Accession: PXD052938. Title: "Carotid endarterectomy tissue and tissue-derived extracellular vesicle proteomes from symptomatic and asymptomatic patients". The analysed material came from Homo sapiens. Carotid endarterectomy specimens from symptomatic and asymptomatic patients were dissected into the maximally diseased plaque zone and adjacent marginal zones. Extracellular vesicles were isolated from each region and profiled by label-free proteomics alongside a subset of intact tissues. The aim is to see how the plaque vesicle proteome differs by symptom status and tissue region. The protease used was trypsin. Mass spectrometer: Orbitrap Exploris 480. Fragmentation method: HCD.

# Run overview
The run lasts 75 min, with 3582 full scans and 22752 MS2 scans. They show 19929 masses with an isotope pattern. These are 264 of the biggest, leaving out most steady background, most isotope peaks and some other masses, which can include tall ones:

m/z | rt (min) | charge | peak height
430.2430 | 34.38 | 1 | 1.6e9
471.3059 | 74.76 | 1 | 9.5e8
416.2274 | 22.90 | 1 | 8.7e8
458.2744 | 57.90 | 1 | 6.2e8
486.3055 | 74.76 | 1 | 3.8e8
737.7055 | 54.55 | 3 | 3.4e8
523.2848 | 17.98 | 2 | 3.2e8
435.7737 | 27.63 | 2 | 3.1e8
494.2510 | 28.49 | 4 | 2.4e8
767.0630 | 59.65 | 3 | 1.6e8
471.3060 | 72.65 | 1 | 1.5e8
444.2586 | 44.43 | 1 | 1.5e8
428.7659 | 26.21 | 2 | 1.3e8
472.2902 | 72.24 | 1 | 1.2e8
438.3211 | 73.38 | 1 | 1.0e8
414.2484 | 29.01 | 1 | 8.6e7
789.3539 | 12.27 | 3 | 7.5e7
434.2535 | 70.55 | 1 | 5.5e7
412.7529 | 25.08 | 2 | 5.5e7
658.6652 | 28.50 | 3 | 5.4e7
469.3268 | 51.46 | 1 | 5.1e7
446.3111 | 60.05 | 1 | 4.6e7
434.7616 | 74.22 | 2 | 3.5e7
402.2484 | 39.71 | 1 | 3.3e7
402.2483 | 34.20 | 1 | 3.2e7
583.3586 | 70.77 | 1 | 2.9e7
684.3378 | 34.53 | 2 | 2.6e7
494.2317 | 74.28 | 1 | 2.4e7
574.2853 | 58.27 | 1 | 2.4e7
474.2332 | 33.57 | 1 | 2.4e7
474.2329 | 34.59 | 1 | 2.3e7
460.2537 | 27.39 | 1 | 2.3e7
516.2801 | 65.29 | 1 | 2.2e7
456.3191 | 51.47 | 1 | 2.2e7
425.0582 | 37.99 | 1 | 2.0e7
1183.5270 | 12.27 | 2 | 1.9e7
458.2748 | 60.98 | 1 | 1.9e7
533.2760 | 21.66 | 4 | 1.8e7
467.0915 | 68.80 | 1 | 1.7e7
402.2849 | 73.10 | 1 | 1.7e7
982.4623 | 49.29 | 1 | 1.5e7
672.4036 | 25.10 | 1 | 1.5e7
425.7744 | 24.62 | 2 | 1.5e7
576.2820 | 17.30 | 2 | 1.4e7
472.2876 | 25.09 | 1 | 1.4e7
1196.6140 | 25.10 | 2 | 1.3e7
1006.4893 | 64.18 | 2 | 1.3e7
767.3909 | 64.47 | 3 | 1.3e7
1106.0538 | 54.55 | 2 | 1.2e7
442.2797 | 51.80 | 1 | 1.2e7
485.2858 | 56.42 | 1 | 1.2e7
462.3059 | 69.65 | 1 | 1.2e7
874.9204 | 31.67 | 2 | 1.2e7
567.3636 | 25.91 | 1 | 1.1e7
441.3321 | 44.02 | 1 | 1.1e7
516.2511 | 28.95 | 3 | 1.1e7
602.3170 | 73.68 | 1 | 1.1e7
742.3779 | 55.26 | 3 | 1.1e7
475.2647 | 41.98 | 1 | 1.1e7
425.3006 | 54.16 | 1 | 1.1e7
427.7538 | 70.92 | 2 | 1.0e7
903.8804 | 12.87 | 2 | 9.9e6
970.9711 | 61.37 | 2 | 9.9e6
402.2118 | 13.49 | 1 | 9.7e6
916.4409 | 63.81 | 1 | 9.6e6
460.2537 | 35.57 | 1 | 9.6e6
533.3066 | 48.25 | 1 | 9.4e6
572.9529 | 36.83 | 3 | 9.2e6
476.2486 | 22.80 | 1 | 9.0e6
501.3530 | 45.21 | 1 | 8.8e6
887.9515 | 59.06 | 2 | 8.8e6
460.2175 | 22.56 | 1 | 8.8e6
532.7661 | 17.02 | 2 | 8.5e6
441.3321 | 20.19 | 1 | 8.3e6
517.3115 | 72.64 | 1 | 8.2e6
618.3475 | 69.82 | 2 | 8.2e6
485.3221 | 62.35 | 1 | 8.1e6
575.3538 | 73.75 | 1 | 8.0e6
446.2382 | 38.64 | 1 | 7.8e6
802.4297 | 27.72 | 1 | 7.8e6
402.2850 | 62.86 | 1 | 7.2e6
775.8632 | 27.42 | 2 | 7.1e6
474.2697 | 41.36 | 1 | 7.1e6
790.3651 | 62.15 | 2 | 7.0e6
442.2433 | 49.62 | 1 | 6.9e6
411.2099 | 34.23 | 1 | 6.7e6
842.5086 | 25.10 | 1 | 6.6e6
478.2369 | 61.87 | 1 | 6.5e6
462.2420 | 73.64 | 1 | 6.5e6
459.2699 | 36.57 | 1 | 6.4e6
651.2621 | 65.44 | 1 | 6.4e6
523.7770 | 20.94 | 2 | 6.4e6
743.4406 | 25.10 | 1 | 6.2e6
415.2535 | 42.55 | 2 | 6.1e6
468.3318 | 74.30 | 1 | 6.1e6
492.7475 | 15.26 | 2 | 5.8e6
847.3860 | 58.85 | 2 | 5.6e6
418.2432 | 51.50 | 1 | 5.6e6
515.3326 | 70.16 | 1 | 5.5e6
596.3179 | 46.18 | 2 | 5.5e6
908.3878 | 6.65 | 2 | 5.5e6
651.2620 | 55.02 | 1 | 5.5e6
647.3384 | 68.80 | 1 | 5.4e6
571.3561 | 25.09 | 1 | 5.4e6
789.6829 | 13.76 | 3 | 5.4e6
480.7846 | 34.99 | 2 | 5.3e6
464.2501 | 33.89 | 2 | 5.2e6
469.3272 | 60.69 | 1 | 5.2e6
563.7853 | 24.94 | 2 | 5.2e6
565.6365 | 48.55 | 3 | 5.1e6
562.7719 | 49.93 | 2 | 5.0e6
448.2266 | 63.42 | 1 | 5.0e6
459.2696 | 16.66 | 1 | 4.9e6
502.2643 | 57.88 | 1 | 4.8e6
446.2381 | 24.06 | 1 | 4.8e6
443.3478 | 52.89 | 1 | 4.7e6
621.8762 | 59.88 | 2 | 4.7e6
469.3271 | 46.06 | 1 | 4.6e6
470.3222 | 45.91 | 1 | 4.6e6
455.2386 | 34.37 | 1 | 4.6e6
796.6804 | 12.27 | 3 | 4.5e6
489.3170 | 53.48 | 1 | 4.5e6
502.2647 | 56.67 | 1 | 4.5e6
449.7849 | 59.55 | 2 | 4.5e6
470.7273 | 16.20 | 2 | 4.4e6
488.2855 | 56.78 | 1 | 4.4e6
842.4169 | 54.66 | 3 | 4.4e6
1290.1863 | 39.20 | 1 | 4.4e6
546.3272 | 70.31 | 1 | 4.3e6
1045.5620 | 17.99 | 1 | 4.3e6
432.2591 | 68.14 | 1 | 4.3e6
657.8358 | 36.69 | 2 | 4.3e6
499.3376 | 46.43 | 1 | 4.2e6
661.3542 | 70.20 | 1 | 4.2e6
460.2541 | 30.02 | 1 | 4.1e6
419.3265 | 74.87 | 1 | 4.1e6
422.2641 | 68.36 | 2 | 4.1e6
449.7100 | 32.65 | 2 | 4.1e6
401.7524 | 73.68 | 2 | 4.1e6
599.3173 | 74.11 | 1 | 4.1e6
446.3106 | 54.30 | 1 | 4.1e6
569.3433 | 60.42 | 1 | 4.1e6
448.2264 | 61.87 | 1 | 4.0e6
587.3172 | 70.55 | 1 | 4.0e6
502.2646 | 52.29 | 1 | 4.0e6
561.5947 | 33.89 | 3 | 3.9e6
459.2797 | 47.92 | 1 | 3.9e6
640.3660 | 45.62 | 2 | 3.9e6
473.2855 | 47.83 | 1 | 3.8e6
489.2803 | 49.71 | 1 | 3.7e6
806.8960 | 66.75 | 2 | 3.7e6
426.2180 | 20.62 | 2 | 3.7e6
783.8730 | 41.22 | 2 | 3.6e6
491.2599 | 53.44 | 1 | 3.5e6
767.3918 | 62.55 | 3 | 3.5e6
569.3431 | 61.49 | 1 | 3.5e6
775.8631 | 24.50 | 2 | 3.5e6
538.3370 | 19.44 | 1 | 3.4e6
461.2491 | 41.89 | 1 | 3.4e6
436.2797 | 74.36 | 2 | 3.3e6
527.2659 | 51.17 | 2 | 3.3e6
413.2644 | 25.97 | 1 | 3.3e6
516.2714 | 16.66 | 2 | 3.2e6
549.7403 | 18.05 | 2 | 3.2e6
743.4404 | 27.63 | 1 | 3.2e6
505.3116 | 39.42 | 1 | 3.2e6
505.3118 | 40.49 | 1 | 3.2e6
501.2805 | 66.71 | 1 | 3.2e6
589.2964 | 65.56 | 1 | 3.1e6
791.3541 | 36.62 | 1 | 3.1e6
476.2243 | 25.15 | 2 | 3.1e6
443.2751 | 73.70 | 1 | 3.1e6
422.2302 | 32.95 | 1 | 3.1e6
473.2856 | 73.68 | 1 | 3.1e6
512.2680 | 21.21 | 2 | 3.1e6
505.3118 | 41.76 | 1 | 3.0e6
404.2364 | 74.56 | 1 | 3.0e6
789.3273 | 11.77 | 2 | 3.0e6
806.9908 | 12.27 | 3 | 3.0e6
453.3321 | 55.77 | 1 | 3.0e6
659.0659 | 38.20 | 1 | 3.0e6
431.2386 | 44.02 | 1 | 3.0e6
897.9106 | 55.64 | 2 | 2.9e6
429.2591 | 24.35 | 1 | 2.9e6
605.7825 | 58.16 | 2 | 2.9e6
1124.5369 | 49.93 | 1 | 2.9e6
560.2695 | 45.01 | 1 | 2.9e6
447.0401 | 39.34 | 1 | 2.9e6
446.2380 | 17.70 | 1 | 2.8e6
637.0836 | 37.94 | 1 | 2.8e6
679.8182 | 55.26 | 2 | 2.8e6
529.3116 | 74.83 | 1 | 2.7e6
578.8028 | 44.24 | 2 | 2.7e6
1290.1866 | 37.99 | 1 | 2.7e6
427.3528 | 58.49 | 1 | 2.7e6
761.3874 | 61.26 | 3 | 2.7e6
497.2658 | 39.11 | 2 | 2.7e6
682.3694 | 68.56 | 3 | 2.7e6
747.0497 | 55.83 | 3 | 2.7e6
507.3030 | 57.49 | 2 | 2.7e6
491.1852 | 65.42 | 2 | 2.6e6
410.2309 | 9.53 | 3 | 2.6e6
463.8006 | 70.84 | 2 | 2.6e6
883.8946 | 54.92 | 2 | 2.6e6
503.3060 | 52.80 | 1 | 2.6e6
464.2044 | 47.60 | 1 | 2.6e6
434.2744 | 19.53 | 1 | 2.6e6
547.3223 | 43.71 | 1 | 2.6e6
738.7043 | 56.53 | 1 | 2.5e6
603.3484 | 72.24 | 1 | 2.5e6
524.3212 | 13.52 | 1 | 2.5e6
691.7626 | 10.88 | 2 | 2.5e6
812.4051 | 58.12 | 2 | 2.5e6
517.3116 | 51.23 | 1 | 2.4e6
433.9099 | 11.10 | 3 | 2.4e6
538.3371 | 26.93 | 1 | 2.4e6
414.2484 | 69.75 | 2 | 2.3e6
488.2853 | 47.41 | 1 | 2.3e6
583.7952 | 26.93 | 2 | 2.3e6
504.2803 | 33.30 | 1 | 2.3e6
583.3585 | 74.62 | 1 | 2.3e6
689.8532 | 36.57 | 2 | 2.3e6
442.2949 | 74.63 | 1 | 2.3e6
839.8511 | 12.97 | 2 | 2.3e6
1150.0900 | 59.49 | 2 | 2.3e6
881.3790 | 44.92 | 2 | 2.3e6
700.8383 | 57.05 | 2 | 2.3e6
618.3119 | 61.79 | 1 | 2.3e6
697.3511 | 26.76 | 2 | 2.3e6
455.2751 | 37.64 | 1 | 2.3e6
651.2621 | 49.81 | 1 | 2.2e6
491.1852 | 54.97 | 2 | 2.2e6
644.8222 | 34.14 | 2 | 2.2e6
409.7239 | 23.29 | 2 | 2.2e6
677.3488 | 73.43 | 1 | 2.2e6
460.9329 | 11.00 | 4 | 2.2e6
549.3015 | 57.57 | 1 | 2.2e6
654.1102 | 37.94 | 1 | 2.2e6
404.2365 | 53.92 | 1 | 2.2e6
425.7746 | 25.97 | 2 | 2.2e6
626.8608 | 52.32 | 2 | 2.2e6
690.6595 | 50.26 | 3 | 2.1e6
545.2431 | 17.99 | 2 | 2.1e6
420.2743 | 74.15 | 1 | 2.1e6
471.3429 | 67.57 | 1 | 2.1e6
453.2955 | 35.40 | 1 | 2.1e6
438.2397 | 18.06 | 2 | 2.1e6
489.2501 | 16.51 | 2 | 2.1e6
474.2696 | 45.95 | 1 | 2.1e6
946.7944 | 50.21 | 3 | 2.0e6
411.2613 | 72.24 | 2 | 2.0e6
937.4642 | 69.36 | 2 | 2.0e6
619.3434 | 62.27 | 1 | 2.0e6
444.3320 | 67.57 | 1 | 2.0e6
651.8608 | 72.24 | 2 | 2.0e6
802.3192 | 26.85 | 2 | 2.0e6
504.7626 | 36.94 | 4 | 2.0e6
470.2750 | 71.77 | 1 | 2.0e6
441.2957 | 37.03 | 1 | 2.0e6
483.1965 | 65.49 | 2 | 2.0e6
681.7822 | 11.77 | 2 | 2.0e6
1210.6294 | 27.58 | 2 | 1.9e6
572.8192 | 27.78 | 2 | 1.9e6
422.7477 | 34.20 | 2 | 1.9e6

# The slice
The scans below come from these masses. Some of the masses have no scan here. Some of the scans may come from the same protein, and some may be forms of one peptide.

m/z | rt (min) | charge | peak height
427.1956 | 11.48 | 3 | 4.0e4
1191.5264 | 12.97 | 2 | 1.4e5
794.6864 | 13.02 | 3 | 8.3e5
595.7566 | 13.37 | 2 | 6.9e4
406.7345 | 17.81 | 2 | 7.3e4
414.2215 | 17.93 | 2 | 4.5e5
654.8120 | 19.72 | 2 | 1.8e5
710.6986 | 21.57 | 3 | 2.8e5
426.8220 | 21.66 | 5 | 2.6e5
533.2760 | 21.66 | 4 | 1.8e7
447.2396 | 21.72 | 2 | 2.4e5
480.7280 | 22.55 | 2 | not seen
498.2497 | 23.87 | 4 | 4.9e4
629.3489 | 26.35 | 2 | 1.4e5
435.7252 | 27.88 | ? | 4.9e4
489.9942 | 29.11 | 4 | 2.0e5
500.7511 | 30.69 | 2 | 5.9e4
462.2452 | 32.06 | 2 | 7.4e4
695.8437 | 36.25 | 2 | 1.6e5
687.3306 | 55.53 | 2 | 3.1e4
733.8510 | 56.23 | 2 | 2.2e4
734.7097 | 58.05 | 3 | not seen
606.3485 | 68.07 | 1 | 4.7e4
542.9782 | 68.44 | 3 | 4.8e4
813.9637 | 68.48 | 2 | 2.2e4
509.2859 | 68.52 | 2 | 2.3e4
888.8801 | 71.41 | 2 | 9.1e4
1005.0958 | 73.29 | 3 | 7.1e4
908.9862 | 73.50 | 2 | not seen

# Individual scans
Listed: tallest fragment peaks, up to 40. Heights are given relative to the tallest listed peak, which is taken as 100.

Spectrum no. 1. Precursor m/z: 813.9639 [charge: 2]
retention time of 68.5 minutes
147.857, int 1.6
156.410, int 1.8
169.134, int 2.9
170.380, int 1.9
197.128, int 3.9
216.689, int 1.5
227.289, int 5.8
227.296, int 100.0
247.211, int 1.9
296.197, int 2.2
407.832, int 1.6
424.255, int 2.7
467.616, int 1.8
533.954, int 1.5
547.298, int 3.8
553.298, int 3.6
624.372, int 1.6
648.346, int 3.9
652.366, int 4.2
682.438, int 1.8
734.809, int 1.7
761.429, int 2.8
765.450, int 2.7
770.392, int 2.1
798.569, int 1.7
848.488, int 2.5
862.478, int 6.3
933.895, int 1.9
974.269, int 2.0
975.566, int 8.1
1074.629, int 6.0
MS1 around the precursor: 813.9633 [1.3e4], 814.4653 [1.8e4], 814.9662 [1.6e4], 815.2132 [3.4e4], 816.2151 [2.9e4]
Assignments: 975.566 [y8], 862.478 [y7], 1074.629 [y9], 652.366 [b6], 197.128 [b2], 648.346 [y5], 547.298 [y4], 553.298 [b5], 169.134 [a2], 761.429 [y6], 765.450 [b7], 424.255 [b4], 848.488 [b8-H2O], 296.197 [b3], 624.372 [a6]
Suggested sequence: PVVQEVLTITPFQR (0.99)
Protein: Complement component C6 (C6, P13671)

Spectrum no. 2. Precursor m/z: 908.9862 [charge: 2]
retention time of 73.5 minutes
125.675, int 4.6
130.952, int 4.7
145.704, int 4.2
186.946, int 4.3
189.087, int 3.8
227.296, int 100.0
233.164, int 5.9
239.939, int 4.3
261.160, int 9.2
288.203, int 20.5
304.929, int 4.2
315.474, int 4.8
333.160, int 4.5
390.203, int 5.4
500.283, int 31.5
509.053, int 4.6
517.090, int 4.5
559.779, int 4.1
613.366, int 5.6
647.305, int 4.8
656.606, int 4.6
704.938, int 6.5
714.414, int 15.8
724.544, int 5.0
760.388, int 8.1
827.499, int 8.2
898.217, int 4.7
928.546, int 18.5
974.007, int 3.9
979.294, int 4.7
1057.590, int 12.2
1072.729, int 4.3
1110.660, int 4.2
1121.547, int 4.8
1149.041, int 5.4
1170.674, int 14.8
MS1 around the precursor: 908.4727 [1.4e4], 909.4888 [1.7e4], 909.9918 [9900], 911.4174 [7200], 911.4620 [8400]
Assignments: 500.283 [y4], 288.203 [y2], 928.546 [y8], 714.414 [y6], 1170.674 [y10], 1057.590 [y9], 261.160 [b2], 827.499 [y7], 760.388 [b6], 233.164 [a2], 613.366 [y5], 390.203 [b3], 647.305 [b5]
Suggested sequence: FLEQELETITIPDLR (0.99)
Protein: Phospholipid transfer protein (PLTP, P55058)

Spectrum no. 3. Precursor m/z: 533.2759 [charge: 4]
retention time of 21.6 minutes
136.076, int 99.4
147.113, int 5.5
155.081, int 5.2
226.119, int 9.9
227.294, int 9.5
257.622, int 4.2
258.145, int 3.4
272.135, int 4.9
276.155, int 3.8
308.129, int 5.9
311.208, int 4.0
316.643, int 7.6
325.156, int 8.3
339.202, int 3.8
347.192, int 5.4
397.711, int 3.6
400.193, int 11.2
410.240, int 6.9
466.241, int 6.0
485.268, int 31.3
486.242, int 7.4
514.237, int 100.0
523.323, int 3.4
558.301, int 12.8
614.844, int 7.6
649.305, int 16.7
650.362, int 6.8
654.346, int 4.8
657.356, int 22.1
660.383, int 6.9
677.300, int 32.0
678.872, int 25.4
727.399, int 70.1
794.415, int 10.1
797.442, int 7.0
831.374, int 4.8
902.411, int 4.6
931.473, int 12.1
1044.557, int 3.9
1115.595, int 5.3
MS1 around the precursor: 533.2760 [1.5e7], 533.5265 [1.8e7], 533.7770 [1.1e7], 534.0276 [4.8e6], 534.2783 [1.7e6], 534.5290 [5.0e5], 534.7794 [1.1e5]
Assignments: 514.237 [b4], 136.076 [immonium Y], 727.399 [y14^2], 677.300 [b5], 485.268 [y14^3], 678.872 [y13^2], 657.356 [y6], 649.305 [a5], 558.301 [y10^2], 931.473 [y8], 400.193 [b3], 794.415 [y7], 226.119 [int. PGA], 614.844 [y11^2], 486.242 [a4], 410.240 [int. PGAIA], 650.362 [y12^2], 466.241 [y8^2], 147.113 [y1], 347.192 [y3], 1115.595 [y10], 155.081 [int. PG], 272.135 [b2], 831.374 [b7], 902.411 [b8], 257.622 [b4^2], 1044.557 [y9], 339.202 [int. PGAI], 276.155 [y2], 397.711 [y7^2], 523.323 [int. PGAIAI], 258.145 [y2-H2O]
Suggested sequence: RDQNYPGAIAIHHPNVAEK (0.99)
Protein: Protease 1 (P15636, Achromobacter lyticus), a common contaminant

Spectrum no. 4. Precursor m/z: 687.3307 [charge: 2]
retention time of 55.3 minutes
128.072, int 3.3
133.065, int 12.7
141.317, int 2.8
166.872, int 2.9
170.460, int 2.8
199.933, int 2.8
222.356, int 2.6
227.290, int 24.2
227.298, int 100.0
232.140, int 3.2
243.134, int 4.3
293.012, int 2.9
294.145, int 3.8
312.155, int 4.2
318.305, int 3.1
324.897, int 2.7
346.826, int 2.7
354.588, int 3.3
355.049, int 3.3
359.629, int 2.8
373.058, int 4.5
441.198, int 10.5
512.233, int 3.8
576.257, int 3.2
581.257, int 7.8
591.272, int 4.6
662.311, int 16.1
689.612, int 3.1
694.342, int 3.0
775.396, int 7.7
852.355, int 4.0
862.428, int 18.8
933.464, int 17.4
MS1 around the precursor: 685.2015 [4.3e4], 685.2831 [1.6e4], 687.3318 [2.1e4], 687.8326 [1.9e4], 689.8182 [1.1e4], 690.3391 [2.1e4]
Assignments: 862.428 [y8], 933.464 [y9], 662.311 [y6], 441.198 [b4], 581.257 [b6-H2O], 775.396 [y7], 591.272 [y5], 312.155 [b3], 512.233 [b5], 294.145 [b3-H2O], 232.140 [y2], 694.342 [b7-H2O]
Suggested sequence: [Gln->pyro-Glu]-QSLEASLAETEGR (0.99)
Protein: Keratin, type I cytoskeletal 10 (KRT10, P13645) (or a close relative)

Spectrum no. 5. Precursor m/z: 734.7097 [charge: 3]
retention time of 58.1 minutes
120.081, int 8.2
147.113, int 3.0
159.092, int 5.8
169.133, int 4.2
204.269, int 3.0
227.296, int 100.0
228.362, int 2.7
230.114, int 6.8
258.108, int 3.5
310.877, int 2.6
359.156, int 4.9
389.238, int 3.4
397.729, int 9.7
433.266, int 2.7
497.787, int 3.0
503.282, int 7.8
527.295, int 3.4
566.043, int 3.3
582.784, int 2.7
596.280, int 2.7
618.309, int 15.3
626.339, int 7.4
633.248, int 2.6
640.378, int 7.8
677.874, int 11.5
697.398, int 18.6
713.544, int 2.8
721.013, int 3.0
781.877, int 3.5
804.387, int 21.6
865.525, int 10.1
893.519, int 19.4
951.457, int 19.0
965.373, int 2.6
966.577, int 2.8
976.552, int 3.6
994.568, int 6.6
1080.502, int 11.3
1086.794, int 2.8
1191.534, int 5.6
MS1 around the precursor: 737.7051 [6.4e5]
Assignments: 804.387 [y6], 893.519 [b8], 951.457 [y7], 697.398 [b6], 618.309 [y5], 1080.502 [y8], 865.525 [a8], 397.729 [b7^2], 120.081 [immonium F], 503.282 [y4], 640.378 [b5], 626.339 [b11^2], 230.114 [int. TQ], 994.568 [b9], 159.092 [immonium W], 1191.534 [y9-NH3], 359.156 [int. TQE], 976.552 [b9-H2O], 258.108 [int. EQ], 781.877 [y13^2], 389.238 [y3], 527.295 [b4], 497.787 [b9^2], 147.113 [y1], 966.577 [a9]
Suggested sequence: LREQLGPVTQEFWDNLEK (0.99)
Protein: Apolipoprotein A-I (APOA1, P02647)

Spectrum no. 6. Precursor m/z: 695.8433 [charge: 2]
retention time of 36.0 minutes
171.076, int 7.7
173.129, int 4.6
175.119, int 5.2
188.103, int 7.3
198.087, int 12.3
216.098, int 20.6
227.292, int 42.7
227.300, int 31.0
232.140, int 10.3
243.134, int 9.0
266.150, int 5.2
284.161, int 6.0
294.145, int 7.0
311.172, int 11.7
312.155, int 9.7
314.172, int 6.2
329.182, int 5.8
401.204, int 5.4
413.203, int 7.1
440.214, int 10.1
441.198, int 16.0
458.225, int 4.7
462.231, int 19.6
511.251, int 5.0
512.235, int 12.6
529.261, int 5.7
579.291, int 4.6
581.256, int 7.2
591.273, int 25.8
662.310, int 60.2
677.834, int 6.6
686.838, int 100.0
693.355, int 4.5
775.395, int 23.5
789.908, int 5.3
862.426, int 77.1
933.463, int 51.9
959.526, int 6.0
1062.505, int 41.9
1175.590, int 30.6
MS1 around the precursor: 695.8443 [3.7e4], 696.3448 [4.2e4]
Relative to scan 4, this peptide measures about 17.03 Da heavier. Recurring here: scan 4's y2, y5, y6, y7, y8 and y9. Shifted by that mass: that scan's b3 to 329.182, b4 to 458.225, b5 to 529.261.
Assignments: 686.838 [prec-H2O^2], 862.426 [y8], 662.310 [y6], 933.463 [y9], 1062.505 [y10], 1175.590 [y11], 591.273 [y5], 775.395 [y7], 216.098 [b2], 462.231 [y4], 441.198 [b4-NH3], 512.235 [b5-NH3], 198.087 [b2-H2O], 311.172 [b3-H2O], 232.140 [y2], 440.214 [b4-H2O], 312.155 [b3-NH3], 243.134 [int. LE], 188.103 [a2], 314.172 [int. LEA], 329.182 [b3], 529.261 [b5], 401.204 [int. SLEA], 175.119 [y1], 511.251 [b5-H2O], 458.225 [b4], 579.291 [y11-H2O^2]
Suggested sequence: QSLEASLAETEGR (0.99)
Protein: Keratin, type I cytoskeletal 10 (KRT10, P13645) (or a close relative)

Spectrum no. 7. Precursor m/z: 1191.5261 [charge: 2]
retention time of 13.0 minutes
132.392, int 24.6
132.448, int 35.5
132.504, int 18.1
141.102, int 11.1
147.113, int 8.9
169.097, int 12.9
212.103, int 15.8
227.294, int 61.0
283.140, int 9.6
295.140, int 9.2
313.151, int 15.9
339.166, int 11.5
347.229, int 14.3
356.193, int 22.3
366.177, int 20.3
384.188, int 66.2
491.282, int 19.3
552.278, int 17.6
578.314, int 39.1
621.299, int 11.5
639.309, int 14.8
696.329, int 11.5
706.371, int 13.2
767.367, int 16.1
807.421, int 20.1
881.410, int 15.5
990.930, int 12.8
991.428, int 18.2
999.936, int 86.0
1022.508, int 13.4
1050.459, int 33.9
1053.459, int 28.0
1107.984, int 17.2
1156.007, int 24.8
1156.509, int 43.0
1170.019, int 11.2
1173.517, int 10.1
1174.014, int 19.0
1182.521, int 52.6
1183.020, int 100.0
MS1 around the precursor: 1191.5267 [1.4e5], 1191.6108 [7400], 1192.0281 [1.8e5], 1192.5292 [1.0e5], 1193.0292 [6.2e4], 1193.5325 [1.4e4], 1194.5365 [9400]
Assignments: 1183.020 [prec-NH3^2], 999.936 [y21^2], 384.188 [b4], 1182.521 [prec-H2O^2], 1156.509 [y24^2 M+1], 578.314 [y6], 1050.459 [y22^2], 1053.459 [b12], 1156.007 [y24^2], 356.193 [a4], 366.177 [b4-H2O], 807.421 [y8], 491.282 [y5], 991.428 [y21-NH3^2], 552.278 [b6], 767.367 [b9], 313.151 [int. PNT], 212.103 [int. PN], 881.410 [b10], 639.309 [b7], 347.229 [y3], 1022.508 [y10], 706.371 [y7], 169.097 [b2], 990.930 [y21-H2O^2], 621.299 [b7-H2O], 696.329 [b8], 141.102 [a2], 283.140 [b3], 295.140 [int. PNT-H2O], 147.113 [y1]
Suggested sequence: APNTPASGANGDGSM[Dioxidation]SQTQSGSTVK (0.85)
Protein: Protease 1 (P15636, Achromobacter lyticus), a common contaminant

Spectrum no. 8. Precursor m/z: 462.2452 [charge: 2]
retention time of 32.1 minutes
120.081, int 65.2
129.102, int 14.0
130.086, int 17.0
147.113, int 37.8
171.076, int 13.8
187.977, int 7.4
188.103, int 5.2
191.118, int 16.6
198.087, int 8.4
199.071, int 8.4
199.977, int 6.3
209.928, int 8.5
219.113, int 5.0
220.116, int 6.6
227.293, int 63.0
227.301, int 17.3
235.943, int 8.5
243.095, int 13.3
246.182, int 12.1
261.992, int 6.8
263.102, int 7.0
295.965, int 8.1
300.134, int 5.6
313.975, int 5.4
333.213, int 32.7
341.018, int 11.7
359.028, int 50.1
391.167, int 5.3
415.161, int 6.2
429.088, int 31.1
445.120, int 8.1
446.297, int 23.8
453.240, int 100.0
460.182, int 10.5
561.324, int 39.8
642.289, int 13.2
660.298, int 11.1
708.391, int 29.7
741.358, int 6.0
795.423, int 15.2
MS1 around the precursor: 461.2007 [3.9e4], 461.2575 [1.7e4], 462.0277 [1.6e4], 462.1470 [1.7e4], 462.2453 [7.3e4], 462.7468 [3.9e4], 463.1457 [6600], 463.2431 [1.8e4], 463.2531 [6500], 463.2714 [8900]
Assignments: 453.240 [prec-H2O^2], 120.081 [immonium F], 561.324 [y5], 147.113 [y1], 333.213 [y3], 708.391 [y6], 446.297 [y4], 130.086 [y1-NH3], 795.423 [y7], 129.102 [y1-H2O], 246.182 [y2], 660.298 [b6-H2O], 460.182 [b4-H2O], 199.071 [b2-NH3], 198.087 [b2-H2O], 263.102 [int. FD], 188.103 [a2]
Suggested sequence: QSFDLSVK (0.99)
Protein: Apolipoprotein B-100 (APOB, P04114)

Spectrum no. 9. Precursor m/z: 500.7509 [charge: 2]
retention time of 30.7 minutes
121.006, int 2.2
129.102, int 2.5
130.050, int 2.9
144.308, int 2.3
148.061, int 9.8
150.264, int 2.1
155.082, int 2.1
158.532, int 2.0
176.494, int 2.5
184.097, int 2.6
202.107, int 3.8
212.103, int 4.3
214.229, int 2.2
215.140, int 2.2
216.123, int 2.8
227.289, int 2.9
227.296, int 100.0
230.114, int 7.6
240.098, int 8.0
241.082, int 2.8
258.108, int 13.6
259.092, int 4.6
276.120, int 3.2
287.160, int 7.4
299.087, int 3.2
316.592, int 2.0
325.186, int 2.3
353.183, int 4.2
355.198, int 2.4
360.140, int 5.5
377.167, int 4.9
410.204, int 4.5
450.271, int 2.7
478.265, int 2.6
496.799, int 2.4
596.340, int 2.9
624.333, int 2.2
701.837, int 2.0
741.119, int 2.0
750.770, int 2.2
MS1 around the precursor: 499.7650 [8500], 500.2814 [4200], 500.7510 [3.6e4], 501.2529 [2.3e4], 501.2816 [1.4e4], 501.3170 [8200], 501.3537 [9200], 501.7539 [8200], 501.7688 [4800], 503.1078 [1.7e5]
Assignments: 258.108 [b2], 148.061 [y1], 240.098 [b2-H2O], 230.114 [a2], 360.140 [y3-NH3], 377.167 [y3], 259.092 [y2-NH3], 410.204 [b4-H2O], 353.183 [b3-H2O], 276.120 [y2], 130.050 [y1-H2O], 596.340 [a6], 241.082 [b2-NH3], 355.198 [int. GPVT], 624.333 [b6]
Suggested sequence: EQLGPVTQE (0.99)
Protein: Apolipoprotein A-I (APOA1, P02647)

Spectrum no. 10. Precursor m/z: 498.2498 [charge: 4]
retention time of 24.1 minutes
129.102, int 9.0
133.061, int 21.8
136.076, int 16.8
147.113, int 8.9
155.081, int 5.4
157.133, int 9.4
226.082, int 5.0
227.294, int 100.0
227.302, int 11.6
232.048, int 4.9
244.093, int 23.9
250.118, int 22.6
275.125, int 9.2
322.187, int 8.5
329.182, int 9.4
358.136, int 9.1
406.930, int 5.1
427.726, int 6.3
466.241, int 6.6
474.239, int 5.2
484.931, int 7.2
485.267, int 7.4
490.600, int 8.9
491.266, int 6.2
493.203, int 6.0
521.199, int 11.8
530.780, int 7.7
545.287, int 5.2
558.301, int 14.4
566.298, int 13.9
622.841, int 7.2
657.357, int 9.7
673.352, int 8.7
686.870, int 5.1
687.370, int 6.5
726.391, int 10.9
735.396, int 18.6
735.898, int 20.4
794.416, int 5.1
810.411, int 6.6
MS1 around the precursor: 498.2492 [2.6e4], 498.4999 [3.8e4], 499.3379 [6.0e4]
Assignments: 244.093 [b2], 735.898 [y14^2 M+1], 735.396 [y14^2], 136.076 [immonium Y], 566.298 [y10^2], 521.199 [b4], 726.391 [y14-H2O^2], 329.182 [y3-H2O], 358.136 [b3], 129.102 [y1-H2O], 147.113 [y1], 490.600 [y14^3], 673.352 [y6], 322.187 [int. AIH], 530.780 [y9^2], 622.841 [y11^2], 810.411 [y7], 687.370 [y13^2 M+1], 493.203 [a4], 474.239 [y8^2], 686.870 [y13^2], 226.082 [b2-H2O]
Suggested sequence: DQNYPGAIAIHHP[Oxidation]NVAEK (0.45) / DQNYPGAIAIH[Oxidation]HPNVAEK (0.10) / DQNYPGAIAIHH[Oxidation]PNVAEK (0.10)
The fragments leave the site open.
Protein: Protease 1 (P15636, Achromobacter lyticus), a common contaminant, if the peptide is right

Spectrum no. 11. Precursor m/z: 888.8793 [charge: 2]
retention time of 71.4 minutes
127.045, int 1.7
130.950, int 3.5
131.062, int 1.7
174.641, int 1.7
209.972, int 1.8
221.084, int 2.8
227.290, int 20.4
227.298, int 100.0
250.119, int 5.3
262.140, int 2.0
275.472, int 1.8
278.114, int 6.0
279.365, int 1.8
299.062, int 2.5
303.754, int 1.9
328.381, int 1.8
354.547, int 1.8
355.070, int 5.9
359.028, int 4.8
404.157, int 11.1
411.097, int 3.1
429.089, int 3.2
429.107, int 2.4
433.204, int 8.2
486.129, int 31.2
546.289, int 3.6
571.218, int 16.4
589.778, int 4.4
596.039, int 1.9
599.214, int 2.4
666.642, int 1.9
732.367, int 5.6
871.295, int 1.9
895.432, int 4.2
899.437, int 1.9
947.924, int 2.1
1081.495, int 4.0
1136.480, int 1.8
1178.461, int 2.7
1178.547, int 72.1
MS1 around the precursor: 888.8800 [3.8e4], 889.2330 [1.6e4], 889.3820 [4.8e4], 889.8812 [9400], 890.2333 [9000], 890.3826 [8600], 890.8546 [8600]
Assignments: 1178.547 [y10], 486.129 [b4], 571.218 [a5], 433.204 [y4], 278.114 [b2], 732.367 [y6], 250.119 [a2], 589.778 [y10^2], 895.432 [y7], 1081.495 [y9], 546.289 [y5], 411.097 [b3-H2O], 599.214 [b5], 429.107 [b3], 262.140 [y2]
Suggested sequence: NYC[Trioxidation]GLPGEYWLGNDK (0.90)
Protein: Fibrinogen beta chain (FGB, P02675)

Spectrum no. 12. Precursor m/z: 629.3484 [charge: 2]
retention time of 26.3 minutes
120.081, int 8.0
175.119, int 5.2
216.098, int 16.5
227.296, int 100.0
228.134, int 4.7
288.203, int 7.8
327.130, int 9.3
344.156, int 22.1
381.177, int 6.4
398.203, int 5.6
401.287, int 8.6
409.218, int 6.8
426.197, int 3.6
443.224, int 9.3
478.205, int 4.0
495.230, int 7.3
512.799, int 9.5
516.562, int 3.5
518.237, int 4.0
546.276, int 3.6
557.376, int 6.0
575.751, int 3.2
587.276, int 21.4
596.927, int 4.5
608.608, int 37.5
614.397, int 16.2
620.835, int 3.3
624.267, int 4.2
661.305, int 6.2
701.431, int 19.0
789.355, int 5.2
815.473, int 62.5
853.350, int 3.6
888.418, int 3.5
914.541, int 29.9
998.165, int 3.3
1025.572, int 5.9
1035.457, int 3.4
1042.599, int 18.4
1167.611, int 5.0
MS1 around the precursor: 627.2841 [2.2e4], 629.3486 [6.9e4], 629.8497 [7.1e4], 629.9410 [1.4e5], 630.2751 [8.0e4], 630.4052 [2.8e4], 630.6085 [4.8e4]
Assignments: 815.473 [y8], 914.541 [y9], 344.156 [b3], 701.431 [y7], 1042.599 [y10], 216.098 [b2], 614.397 [y6], 512.799 [y10-H2O^2], 327.130 [b3-NH3], 443.224 [b4], 401.287 [y3], 288.203 [y2], 557.376 [y5], 1025.572 [y10-NH3], 175.119 [y1], 228.134 [int. QV], 426.197 [b4-NH3], 620.835 [prec-NH3^2]
Suggested sequence: TNQVNSGGVLLR (0.99)
Protein: Complement C1q subcomponent subunit C (C1QC, P02747)

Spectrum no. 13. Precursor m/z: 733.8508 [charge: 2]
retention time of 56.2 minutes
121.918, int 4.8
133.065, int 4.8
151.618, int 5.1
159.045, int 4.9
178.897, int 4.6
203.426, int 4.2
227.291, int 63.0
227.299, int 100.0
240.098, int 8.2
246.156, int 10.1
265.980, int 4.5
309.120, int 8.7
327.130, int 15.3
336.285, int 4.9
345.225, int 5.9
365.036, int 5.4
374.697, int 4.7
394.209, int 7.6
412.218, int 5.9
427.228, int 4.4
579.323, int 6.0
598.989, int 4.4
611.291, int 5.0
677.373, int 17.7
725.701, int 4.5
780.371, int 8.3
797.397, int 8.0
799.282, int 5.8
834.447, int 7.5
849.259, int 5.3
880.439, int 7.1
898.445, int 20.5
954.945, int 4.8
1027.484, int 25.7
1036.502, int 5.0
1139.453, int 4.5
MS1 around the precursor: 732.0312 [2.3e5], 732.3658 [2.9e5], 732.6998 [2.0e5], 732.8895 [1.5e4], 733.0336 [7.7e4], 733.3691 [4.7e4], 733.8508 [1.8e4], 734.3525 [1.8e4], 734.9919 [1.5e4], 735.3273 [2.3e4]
Assignments: 1027.484 [y9], 898.445 [y8], 327.130 [b3], 246.156 [y2], 309.120 [b3-H2O], 780.371 [y7-NH3], 240.098 [b2], 797.397 [y7], 834.447 [y8-CH4SO], 880.439 [y8-H2O], 579.323 [y5], 345.225 [y3]
Suggested sequence: [Gln->pyro-Glu]-QQSLETAM[Oxidation]SFVAR (0.99)
Protein: Collagen alpha-3(VI) chain (COL6A3, P12111)

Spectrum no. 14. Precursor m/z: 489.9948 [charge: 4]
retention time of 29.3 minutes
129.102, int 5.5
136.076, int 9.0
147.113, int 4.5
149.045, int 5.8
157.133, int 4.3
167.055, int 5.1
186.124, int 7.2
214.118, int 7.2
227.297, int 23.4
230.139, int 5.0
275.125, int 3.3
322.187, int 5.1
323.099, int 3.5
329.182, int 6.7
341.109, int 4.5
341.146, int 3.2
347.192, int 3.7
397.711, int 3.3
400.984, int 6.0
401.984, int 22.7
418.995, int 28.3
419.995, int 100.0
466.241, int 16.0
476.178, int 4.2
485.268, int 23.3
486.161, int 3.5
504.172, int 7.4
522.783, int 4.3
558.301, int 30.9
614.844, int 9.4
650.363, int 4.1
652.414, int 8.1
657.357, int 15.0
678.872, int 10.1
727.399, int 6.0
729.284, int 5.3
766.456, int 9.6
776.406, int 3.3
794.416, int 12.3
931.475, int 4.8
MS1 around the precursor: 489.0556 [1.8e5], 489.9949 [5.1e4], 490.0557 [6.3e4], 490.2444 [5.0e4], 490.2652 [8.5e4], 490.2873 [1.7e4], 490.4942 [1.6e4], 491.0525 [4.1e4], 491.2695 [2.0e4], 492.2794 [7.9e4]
Assignments: 558.301 [y10^2], 485.268 [y14^3], 466.241 [y8^2], 657.357 [y6], 794.416 [y7], 678.872 [y13^2], 614.844 [y11^2], 136.076 [immonium Y], 504.172 [b4], 186.124 [int. NV-CO], 214.118 [int. NV], 329.182 [y6^2], 727.399 [y14^2], 129.102 [y1-H2O], 729.284 [b7], 322.187 [int. AIH], 931.475 [y8], 341.109 [b3], 147.113 [y1], 522.783 [y9^2], 476.178 [a4], 650.363 [y12^2], 347.192 [y3], 486.161 [b4-H2O], 323.099 [b3-H2O], 397.711 [y7^2], 776.406 [y7-H2O], 275.125 [int. HH]
Suggested sequence: DQN[Ammonia-loss]YPGAIAIHHPNVAEK (0.40) / DQ[Ammonia-loss]NYPGAIAIHHPNVAEK (0.30)
The fragments leave the site open.
Protein: Protease 1 (P15636, Achromobacter lyticus), a common contaminant, if the peptide is right

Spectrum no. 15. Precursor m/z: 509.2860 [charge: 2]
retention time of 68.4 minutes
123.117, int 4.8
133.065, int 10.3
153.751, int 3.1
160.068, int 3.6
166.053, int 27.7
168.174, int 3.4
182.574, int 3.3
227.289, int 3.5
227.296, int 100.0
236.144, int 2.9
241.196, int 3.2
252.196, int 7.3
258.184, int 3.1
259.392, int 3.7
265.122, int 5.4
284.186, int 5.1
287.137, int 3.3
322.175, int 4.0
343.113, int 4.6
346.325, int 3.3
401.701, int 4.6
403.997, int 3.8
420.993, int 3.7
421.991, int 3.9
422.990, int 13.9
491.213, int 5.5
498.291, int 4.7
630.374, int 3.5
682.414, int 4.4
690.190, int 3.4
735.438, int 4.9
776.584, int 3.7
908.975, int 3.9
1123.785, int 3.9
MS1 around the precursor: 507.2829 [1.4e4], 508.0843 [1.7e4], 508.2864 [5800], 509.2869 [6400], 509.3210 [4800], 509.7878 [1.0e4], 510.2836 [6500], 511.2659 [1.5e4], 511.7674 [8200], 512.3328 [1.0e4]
Assignments: 166.053 [y1], 265.122 [y2], 735.438 [b8-H2O], 498.291 [b5], 682.414 [b7]
Suggested sequence: SPVTLLAAVM[Oxidation] (0.85)
Protein: Lipopolysaccharide-binding protein (LBP, P18428)

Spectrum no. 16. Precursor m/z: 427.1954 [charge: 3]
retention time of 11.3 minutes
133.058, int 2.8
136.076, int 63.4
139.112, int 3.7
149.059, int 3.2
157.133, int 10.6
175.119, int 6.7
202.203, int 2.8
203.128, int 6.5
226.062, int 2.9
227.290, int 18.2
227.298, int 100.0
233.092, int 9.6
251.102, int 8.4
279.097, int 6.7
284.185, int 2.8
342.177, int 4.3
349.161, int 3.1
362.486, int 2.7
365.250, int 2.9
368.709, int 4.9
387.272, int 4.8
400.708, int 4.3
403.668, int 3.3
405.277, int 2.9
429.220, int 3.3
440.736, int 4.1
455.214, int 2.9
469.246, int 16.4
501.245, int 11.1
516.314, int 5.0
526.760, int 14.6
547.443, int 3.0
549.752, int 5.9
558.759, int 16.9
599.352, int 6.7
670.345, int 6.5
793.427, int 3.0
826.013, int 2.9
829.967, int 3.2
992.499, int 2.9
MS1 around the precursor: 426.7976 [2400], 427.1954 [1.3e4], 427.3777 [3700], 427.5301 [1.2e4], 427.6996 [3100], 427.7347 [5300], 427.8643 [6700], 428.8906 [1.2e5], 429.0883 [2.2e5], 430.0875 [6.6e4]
Assignments: 136.076 [immonium Y], 558.759 [y10^2], 469.246 [y9-CH4SO^2], 526.760 [y10-CH4SO^2], 501.245 [y9^2], 251.102 [a2], 279.097 [b2], 599.352 [y5-CH4SO], 175.119 [y1], 549.752 [y10-H2O^2], 516.314 [y4], 368.709 [y6-CH4SO^2], 387.272 [y3], 400.708 [y6^2], 429.220 [y7^2], 793.427 [y7-CH4SO]
Suggested sequence: YDGSGHM[Oxidation]EVLR (0.99)
Protein: Prolow-density lipoprotein receptor-related protein 1 (LRP1, Q07954)

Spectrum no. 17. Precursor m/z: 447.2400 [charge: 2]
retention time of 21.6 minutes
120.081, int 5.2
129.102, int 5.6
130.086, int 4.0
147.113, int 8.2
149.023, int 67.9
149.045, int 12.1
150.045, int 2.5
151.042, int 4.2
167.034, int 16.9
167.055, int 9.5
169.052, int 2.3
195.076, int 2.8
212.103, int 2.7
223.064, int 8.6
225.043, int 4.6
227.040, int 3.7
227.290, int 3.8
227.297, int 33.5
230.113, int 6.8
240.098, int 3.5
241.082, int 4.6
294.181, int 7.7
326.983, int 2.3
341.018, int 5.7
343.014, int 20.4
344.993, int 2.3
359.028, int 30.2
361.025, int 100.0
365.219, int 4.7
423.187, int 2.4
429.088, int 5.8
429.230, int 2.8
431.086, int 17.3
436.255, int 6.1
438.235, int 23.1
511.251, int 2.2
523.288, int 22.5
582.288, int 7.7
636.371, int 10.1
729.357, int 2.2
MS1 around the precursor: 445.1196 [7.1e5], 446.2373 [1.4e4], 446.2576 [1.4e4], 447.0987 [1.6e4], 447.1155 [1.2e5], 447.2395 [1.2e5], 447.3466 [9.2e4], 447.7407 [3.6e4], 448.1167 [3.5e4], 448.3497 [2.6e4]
Assignments: 438.235 [prec-H2O^2], 523.288 [y5], 636.371 [y6], 147.113 [y1], 582.288 [b6-H2O], 294.181 [y2], 230.113 [a2], 436.255 [y4], 129.102 [y1-H2O], 120.081 [immonium F], 365.219 [y3], 241.082 [b2-NH3], 130.086 [y1-NH3], 240.098 [b2-H2O], 511.251 [b5-H2O], 729.357 [b7-H2O]
Suggested sequence: QEISAAFK (0.99)
Protein: Annexin A5 (ANXA5, P08758)

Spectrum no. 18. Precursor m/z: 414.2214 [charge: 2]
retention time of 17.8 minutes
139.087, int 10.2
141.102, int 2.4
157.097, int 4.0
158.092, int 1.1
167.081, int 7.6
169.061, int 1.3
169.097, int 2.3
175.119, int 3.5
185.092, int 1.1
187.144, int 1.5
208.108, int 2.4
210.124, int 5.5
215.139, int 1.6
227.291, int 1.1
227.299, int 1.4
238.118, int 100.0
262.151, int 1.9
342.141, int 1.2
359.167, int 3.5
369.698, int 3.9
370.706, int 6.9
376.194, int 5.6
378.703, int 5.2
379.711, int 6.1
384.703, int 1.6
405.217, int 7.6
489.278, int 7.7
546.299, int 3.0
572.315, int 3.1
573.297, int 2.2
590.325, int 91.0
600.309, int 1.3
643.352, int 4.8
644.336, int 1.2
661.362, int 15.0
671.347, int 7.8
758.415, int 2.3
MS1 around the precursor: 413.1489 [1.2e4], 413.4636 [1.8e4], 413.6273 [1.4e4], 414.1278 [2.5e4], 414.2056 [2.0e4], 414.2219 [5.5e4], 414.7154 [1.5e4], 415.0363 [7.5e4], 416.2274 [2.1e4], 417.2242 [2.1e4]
Assignments: 238.118 [b3-H2O], 167.081 [b2-H2O], 405.217 [prec-H2O^2], 370.706 [y7^2], 643.352 [y6], 157.097 [a2], 175.119 [y1], 572.315 [y5], 141.102 [int. PA-CO], 169.097 [int. PA], 185.092 [b2], 158.092 [y1-NH3]
Suggested sequence: SPAPAQTR (0.60)

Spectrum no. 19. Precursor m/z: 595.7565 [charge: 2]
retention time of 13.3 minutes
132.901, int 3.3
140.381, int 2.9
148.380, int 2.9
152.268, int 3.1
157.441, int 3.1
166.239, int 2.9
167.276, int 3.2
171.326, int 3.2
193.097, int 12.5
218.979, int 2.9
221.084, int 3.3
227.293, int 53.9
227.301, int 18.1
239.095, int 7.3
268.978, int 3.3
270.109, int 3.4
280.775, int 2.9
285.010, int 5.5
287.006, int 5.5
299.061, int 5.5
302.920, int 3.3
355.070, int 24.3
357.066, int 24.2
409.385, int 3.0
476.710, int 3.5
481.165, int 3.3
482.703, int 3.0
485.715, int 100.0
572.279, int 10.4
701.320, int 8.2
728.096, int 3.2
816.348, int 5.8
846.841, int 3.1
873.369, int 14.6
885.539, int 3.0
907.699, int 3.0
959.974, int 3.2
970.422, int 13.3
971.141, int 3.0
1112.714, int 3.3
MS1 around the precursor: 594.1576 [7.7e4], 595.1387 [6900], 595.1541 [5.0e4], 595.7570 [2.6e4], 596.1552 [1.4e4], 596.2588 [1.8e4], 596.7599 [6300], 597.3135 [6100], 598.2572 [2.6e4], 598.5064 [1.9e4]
Assignments: 485.715 [y10^2], 873.369 [y9], 970.422 [y10], 193.097 [a2], 572.279 [y6], 701.320 [y7], 816.348 [y8], 476.710 [y10-H2O^2], 270.109 [int. PGD]
Suggested sequence: GYPGDEGGPGER (0.90)
Protein: Collagen alpha-3(VI) chain (COL6A3, P12111)

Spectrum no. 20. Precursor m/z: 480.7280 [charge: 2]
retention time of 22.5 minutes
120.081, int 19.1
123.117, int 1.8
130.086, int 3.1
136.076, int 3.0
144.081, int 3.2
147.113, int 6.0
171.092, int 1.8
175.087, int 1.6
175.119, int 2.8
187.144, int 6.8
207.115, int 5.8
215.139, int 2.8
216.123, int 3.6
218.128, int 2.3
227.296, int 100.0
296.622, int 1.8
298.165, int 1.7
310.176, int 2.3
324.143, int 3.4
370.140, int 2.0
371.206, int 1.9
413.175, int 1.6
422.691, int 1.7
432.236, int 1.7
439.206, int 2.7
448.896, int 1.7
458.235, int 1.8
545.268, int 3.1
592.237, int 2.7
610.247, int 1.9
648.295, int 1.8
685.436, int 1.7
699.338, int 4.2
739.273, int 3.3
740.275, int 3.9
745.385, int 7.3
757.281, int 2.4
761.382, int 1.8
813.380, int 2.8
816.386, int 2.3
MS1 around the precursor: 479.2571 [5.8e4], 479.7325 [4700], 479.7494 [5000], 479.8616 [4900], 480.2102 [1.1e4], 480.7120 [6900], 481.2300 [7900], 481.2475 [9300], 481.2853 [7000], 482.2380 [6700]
Assignments: 120.081 [immonium F], 147.113 [y1], 699.338 [y5], 130.086 [y1-NH3], 136.076 [immonium Y], 813.380 [y6], 310.176 [y2]
Suggested sequence: FNM[Oxidation]ELYK (0.75)
Protein: Netrin-1 (NTN1, O95631), if the peptide is right

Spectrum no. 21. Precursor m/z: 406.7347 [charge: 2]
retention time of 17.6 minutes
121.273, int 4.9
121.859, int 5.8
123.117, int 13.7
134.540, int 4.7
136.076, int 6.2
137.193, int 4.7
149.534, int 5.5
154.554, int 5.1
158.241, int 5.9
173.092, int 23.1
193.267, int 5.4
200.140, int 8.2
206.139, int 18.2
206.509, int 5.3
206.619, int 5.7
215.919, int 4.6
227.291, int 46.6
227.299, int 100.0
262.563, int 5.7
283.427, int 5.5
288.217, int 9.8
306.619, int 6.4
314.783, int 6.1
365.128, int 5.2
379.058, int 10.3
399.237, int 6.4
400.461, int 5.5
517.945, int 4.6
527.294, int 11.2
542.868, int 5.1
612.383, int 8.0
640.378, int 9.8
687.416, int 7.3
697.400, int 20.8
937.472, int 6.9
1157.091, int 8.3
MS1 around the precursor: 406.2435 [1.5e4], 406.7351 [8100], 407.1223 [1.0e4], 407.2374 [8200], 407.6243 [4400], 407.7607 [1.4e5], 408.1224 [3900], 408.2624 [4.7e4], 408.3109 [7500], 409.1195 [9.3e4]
Compared with scan 5, the neutral mass is about 1389.65 Da lighter. Recurring here: scan 5's b4, b5 and b6.
Assignments: 173.092 [y2], 697.400 [b6], 527.294 [b4], 640.378 [b5], 612.383 [a5], 399.237 [b3]
Suggested sequence: LREQLGP (0.90)
Protein: Apolipoprotein A-I (APOA1, P02647)

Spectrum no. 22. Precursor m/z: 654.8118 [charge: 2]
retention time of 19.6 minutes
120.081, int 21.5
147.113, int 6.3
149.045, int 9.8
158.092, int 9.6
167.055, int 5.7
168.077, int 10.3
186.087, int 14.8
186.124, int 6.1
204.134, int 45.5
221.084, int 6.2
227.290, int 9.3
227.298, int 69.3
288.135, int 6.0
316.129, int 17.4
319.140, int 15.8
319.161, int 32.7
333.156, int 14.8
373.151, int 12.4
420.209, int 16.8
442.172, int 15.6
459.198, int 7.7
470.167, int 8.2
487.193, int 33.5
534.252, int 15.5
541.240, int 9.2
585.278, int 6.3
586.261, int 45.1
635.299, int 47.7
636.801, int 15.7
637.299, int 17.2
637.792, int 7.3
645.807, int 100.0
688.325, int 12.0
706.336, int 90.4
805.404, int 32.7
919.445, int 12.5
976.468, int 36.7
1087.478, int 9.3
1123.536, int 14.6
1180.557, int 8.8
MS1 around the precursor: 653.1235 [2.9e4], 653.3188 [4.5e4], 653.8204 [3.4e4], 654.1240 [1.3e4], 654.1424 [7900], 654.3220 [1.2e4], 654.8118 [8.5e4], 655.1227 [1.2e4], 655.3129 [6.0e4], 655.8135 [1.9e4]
Assignments: 645.807 [prec-H2O^2], 706.336 [y7], 635.299 [y6], 204.134 [y2], 586.261 [b6-NH3], 976.468 [y10], 487.193 [b5-NH3], 319.161 [y3], 805.404 [y8], 120.081 [immonium F], 316.129 [b3-NH3], 420.209 [y4], 319.140 [int. FGN], 534.252 [y5], 333.156 [b3], 186.087 [b2], 1123.536 [y11], 919.445 [y9], 373.151 [b4-NH3], 688.325 [y7-H2O], 168.077 [b2-H2O], 158.092 [a2], 1087.478 [b11-H2O], 1180.557 [y12], 585.278 [b6-H2O], 147.113 [y1], 186.124 [y2-H2O]
Suggested sequence: QGFGNVATNTDGK (0.99)
Protein: Fibrinogen beta chain (FGB, P02675)

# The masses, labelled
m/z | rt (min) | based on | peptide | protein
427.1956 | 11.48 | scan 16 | YDGSGHM[Oxidation]EVLR | LRP1
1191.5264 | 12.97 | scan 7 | APNTPASGANGDGSM[Dioxidation]SQTQSGSTVK | Protease 1 (P15636) of Achromobacter lyticus, a contaminant
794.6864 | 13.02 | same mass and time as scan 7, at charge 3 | APNTPASGANGDGSM[Dioxidation]SQTQSGSTVK | Protease 1 (P15636) of Achromobacter lyticus, a contaminant
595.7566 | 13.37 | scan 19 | GYPGDEGGPGER | COL6A3
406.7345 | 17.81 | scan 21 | LREQLGP | APOA1
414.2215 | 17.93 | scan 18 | SPAPAQTR (uncertain) | -
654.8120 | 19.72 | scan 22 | QGFGNVATNTDGK | FGB
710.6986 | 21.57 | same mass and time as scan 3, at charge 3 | RDQNYPGAIAIHHPNVAEK | Protease 1 (P15636) of Achromobacter lyticus, a contaminant
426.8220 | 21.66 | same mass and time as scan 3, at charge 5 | RDQNYPGAIAIHHPNVAEK | Protease 1 (P15636) of Achromobacter lyticus, a contaminant
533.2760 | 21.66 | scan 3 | RDQNYPGAIAIHHPNVAEK | Protease 1 (P15636) of Achromobacter lyticus, a contaminant
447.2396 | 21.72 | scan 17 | QEISAAFK | ANXA5
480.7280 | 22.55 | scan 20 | FNM[Oxidation]ELYK (uncertain) | NTN1, if the peptide is right
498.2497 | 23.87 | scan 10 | DQNYPGAIAIHHP[Oxidation]NVAEK (only a guess) | Protease 1 (P15636) of Achromobacter lyticus, a contaminant, if the peptide is right
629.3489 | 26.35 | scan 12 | TNQVNSGGVLLR | C1QC
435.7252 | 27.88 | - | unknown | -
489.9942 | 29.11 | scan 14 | DQN[Ammonia-loss]YPGAIAIHHPNVAEK (only a guess) | Protease 1 (P15636) of Achromobacter lyticus, a contaminant, if the peptide is right
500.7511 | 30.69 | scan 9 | EQLGPVTQE | APOA1
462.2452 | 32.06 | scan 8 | QSFDLSVK | APOB
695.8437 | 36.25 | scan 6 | QSLEASLAETEGR | KRT10 (or a close relative)
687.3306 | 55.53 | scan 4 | [Gln->pyro-Glu]-QSLEASLAETEGR | KRT10 (or a close relative)
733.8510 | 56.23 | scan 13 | [Gln->pyro-Glu]-QQSLETAM[Oxidation]SFVAR | COL6A3
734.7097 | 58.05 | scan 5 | LREQLGPVTQEFWDNLEK | APOA1
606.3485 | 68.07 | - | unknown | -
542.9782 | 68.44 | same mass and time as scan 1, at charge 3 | PVVQEVLTITPFQR | C6
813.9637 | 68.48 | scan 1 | PVVQEVLTITPFQR | C6
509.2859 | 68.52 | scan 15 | SPVTLLAAVM[Oxidation] | LBP
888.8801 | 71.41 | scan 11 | NYC[Trioxidation]GLPGEYWLGNDK | FGB
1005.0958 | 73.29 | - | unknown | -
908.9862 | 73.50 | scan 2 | FLEQELETITIPDLR | PLTP

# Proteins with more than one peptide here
- Scans 3 and 7: 2 peptides of Protease 1 (P15636, Achromobacter lyticus), a common contaminant. These scans cover residues 287-311 and 342-360 of its 653 residues. Scans 10 and 14 may belong here too.
- Scans 5, 9 and 21: 3 peptides of Apolipoprotein A-I (APOA1, P02647). These scans cover residues 84-101 of its 267 residues.
- Scans 11 and 22: 2 peptides of Fibrinogen beta chain (FGB, P02675). These scans cover residues 301-328 of its 491 residues.
- Scans 13 and 19: 2 peptides of Collagen alpha-3(VI) chain (COL6A3, P12111). These scans cover residues 2062-2073 and 2484-2496 of its 3177 residues.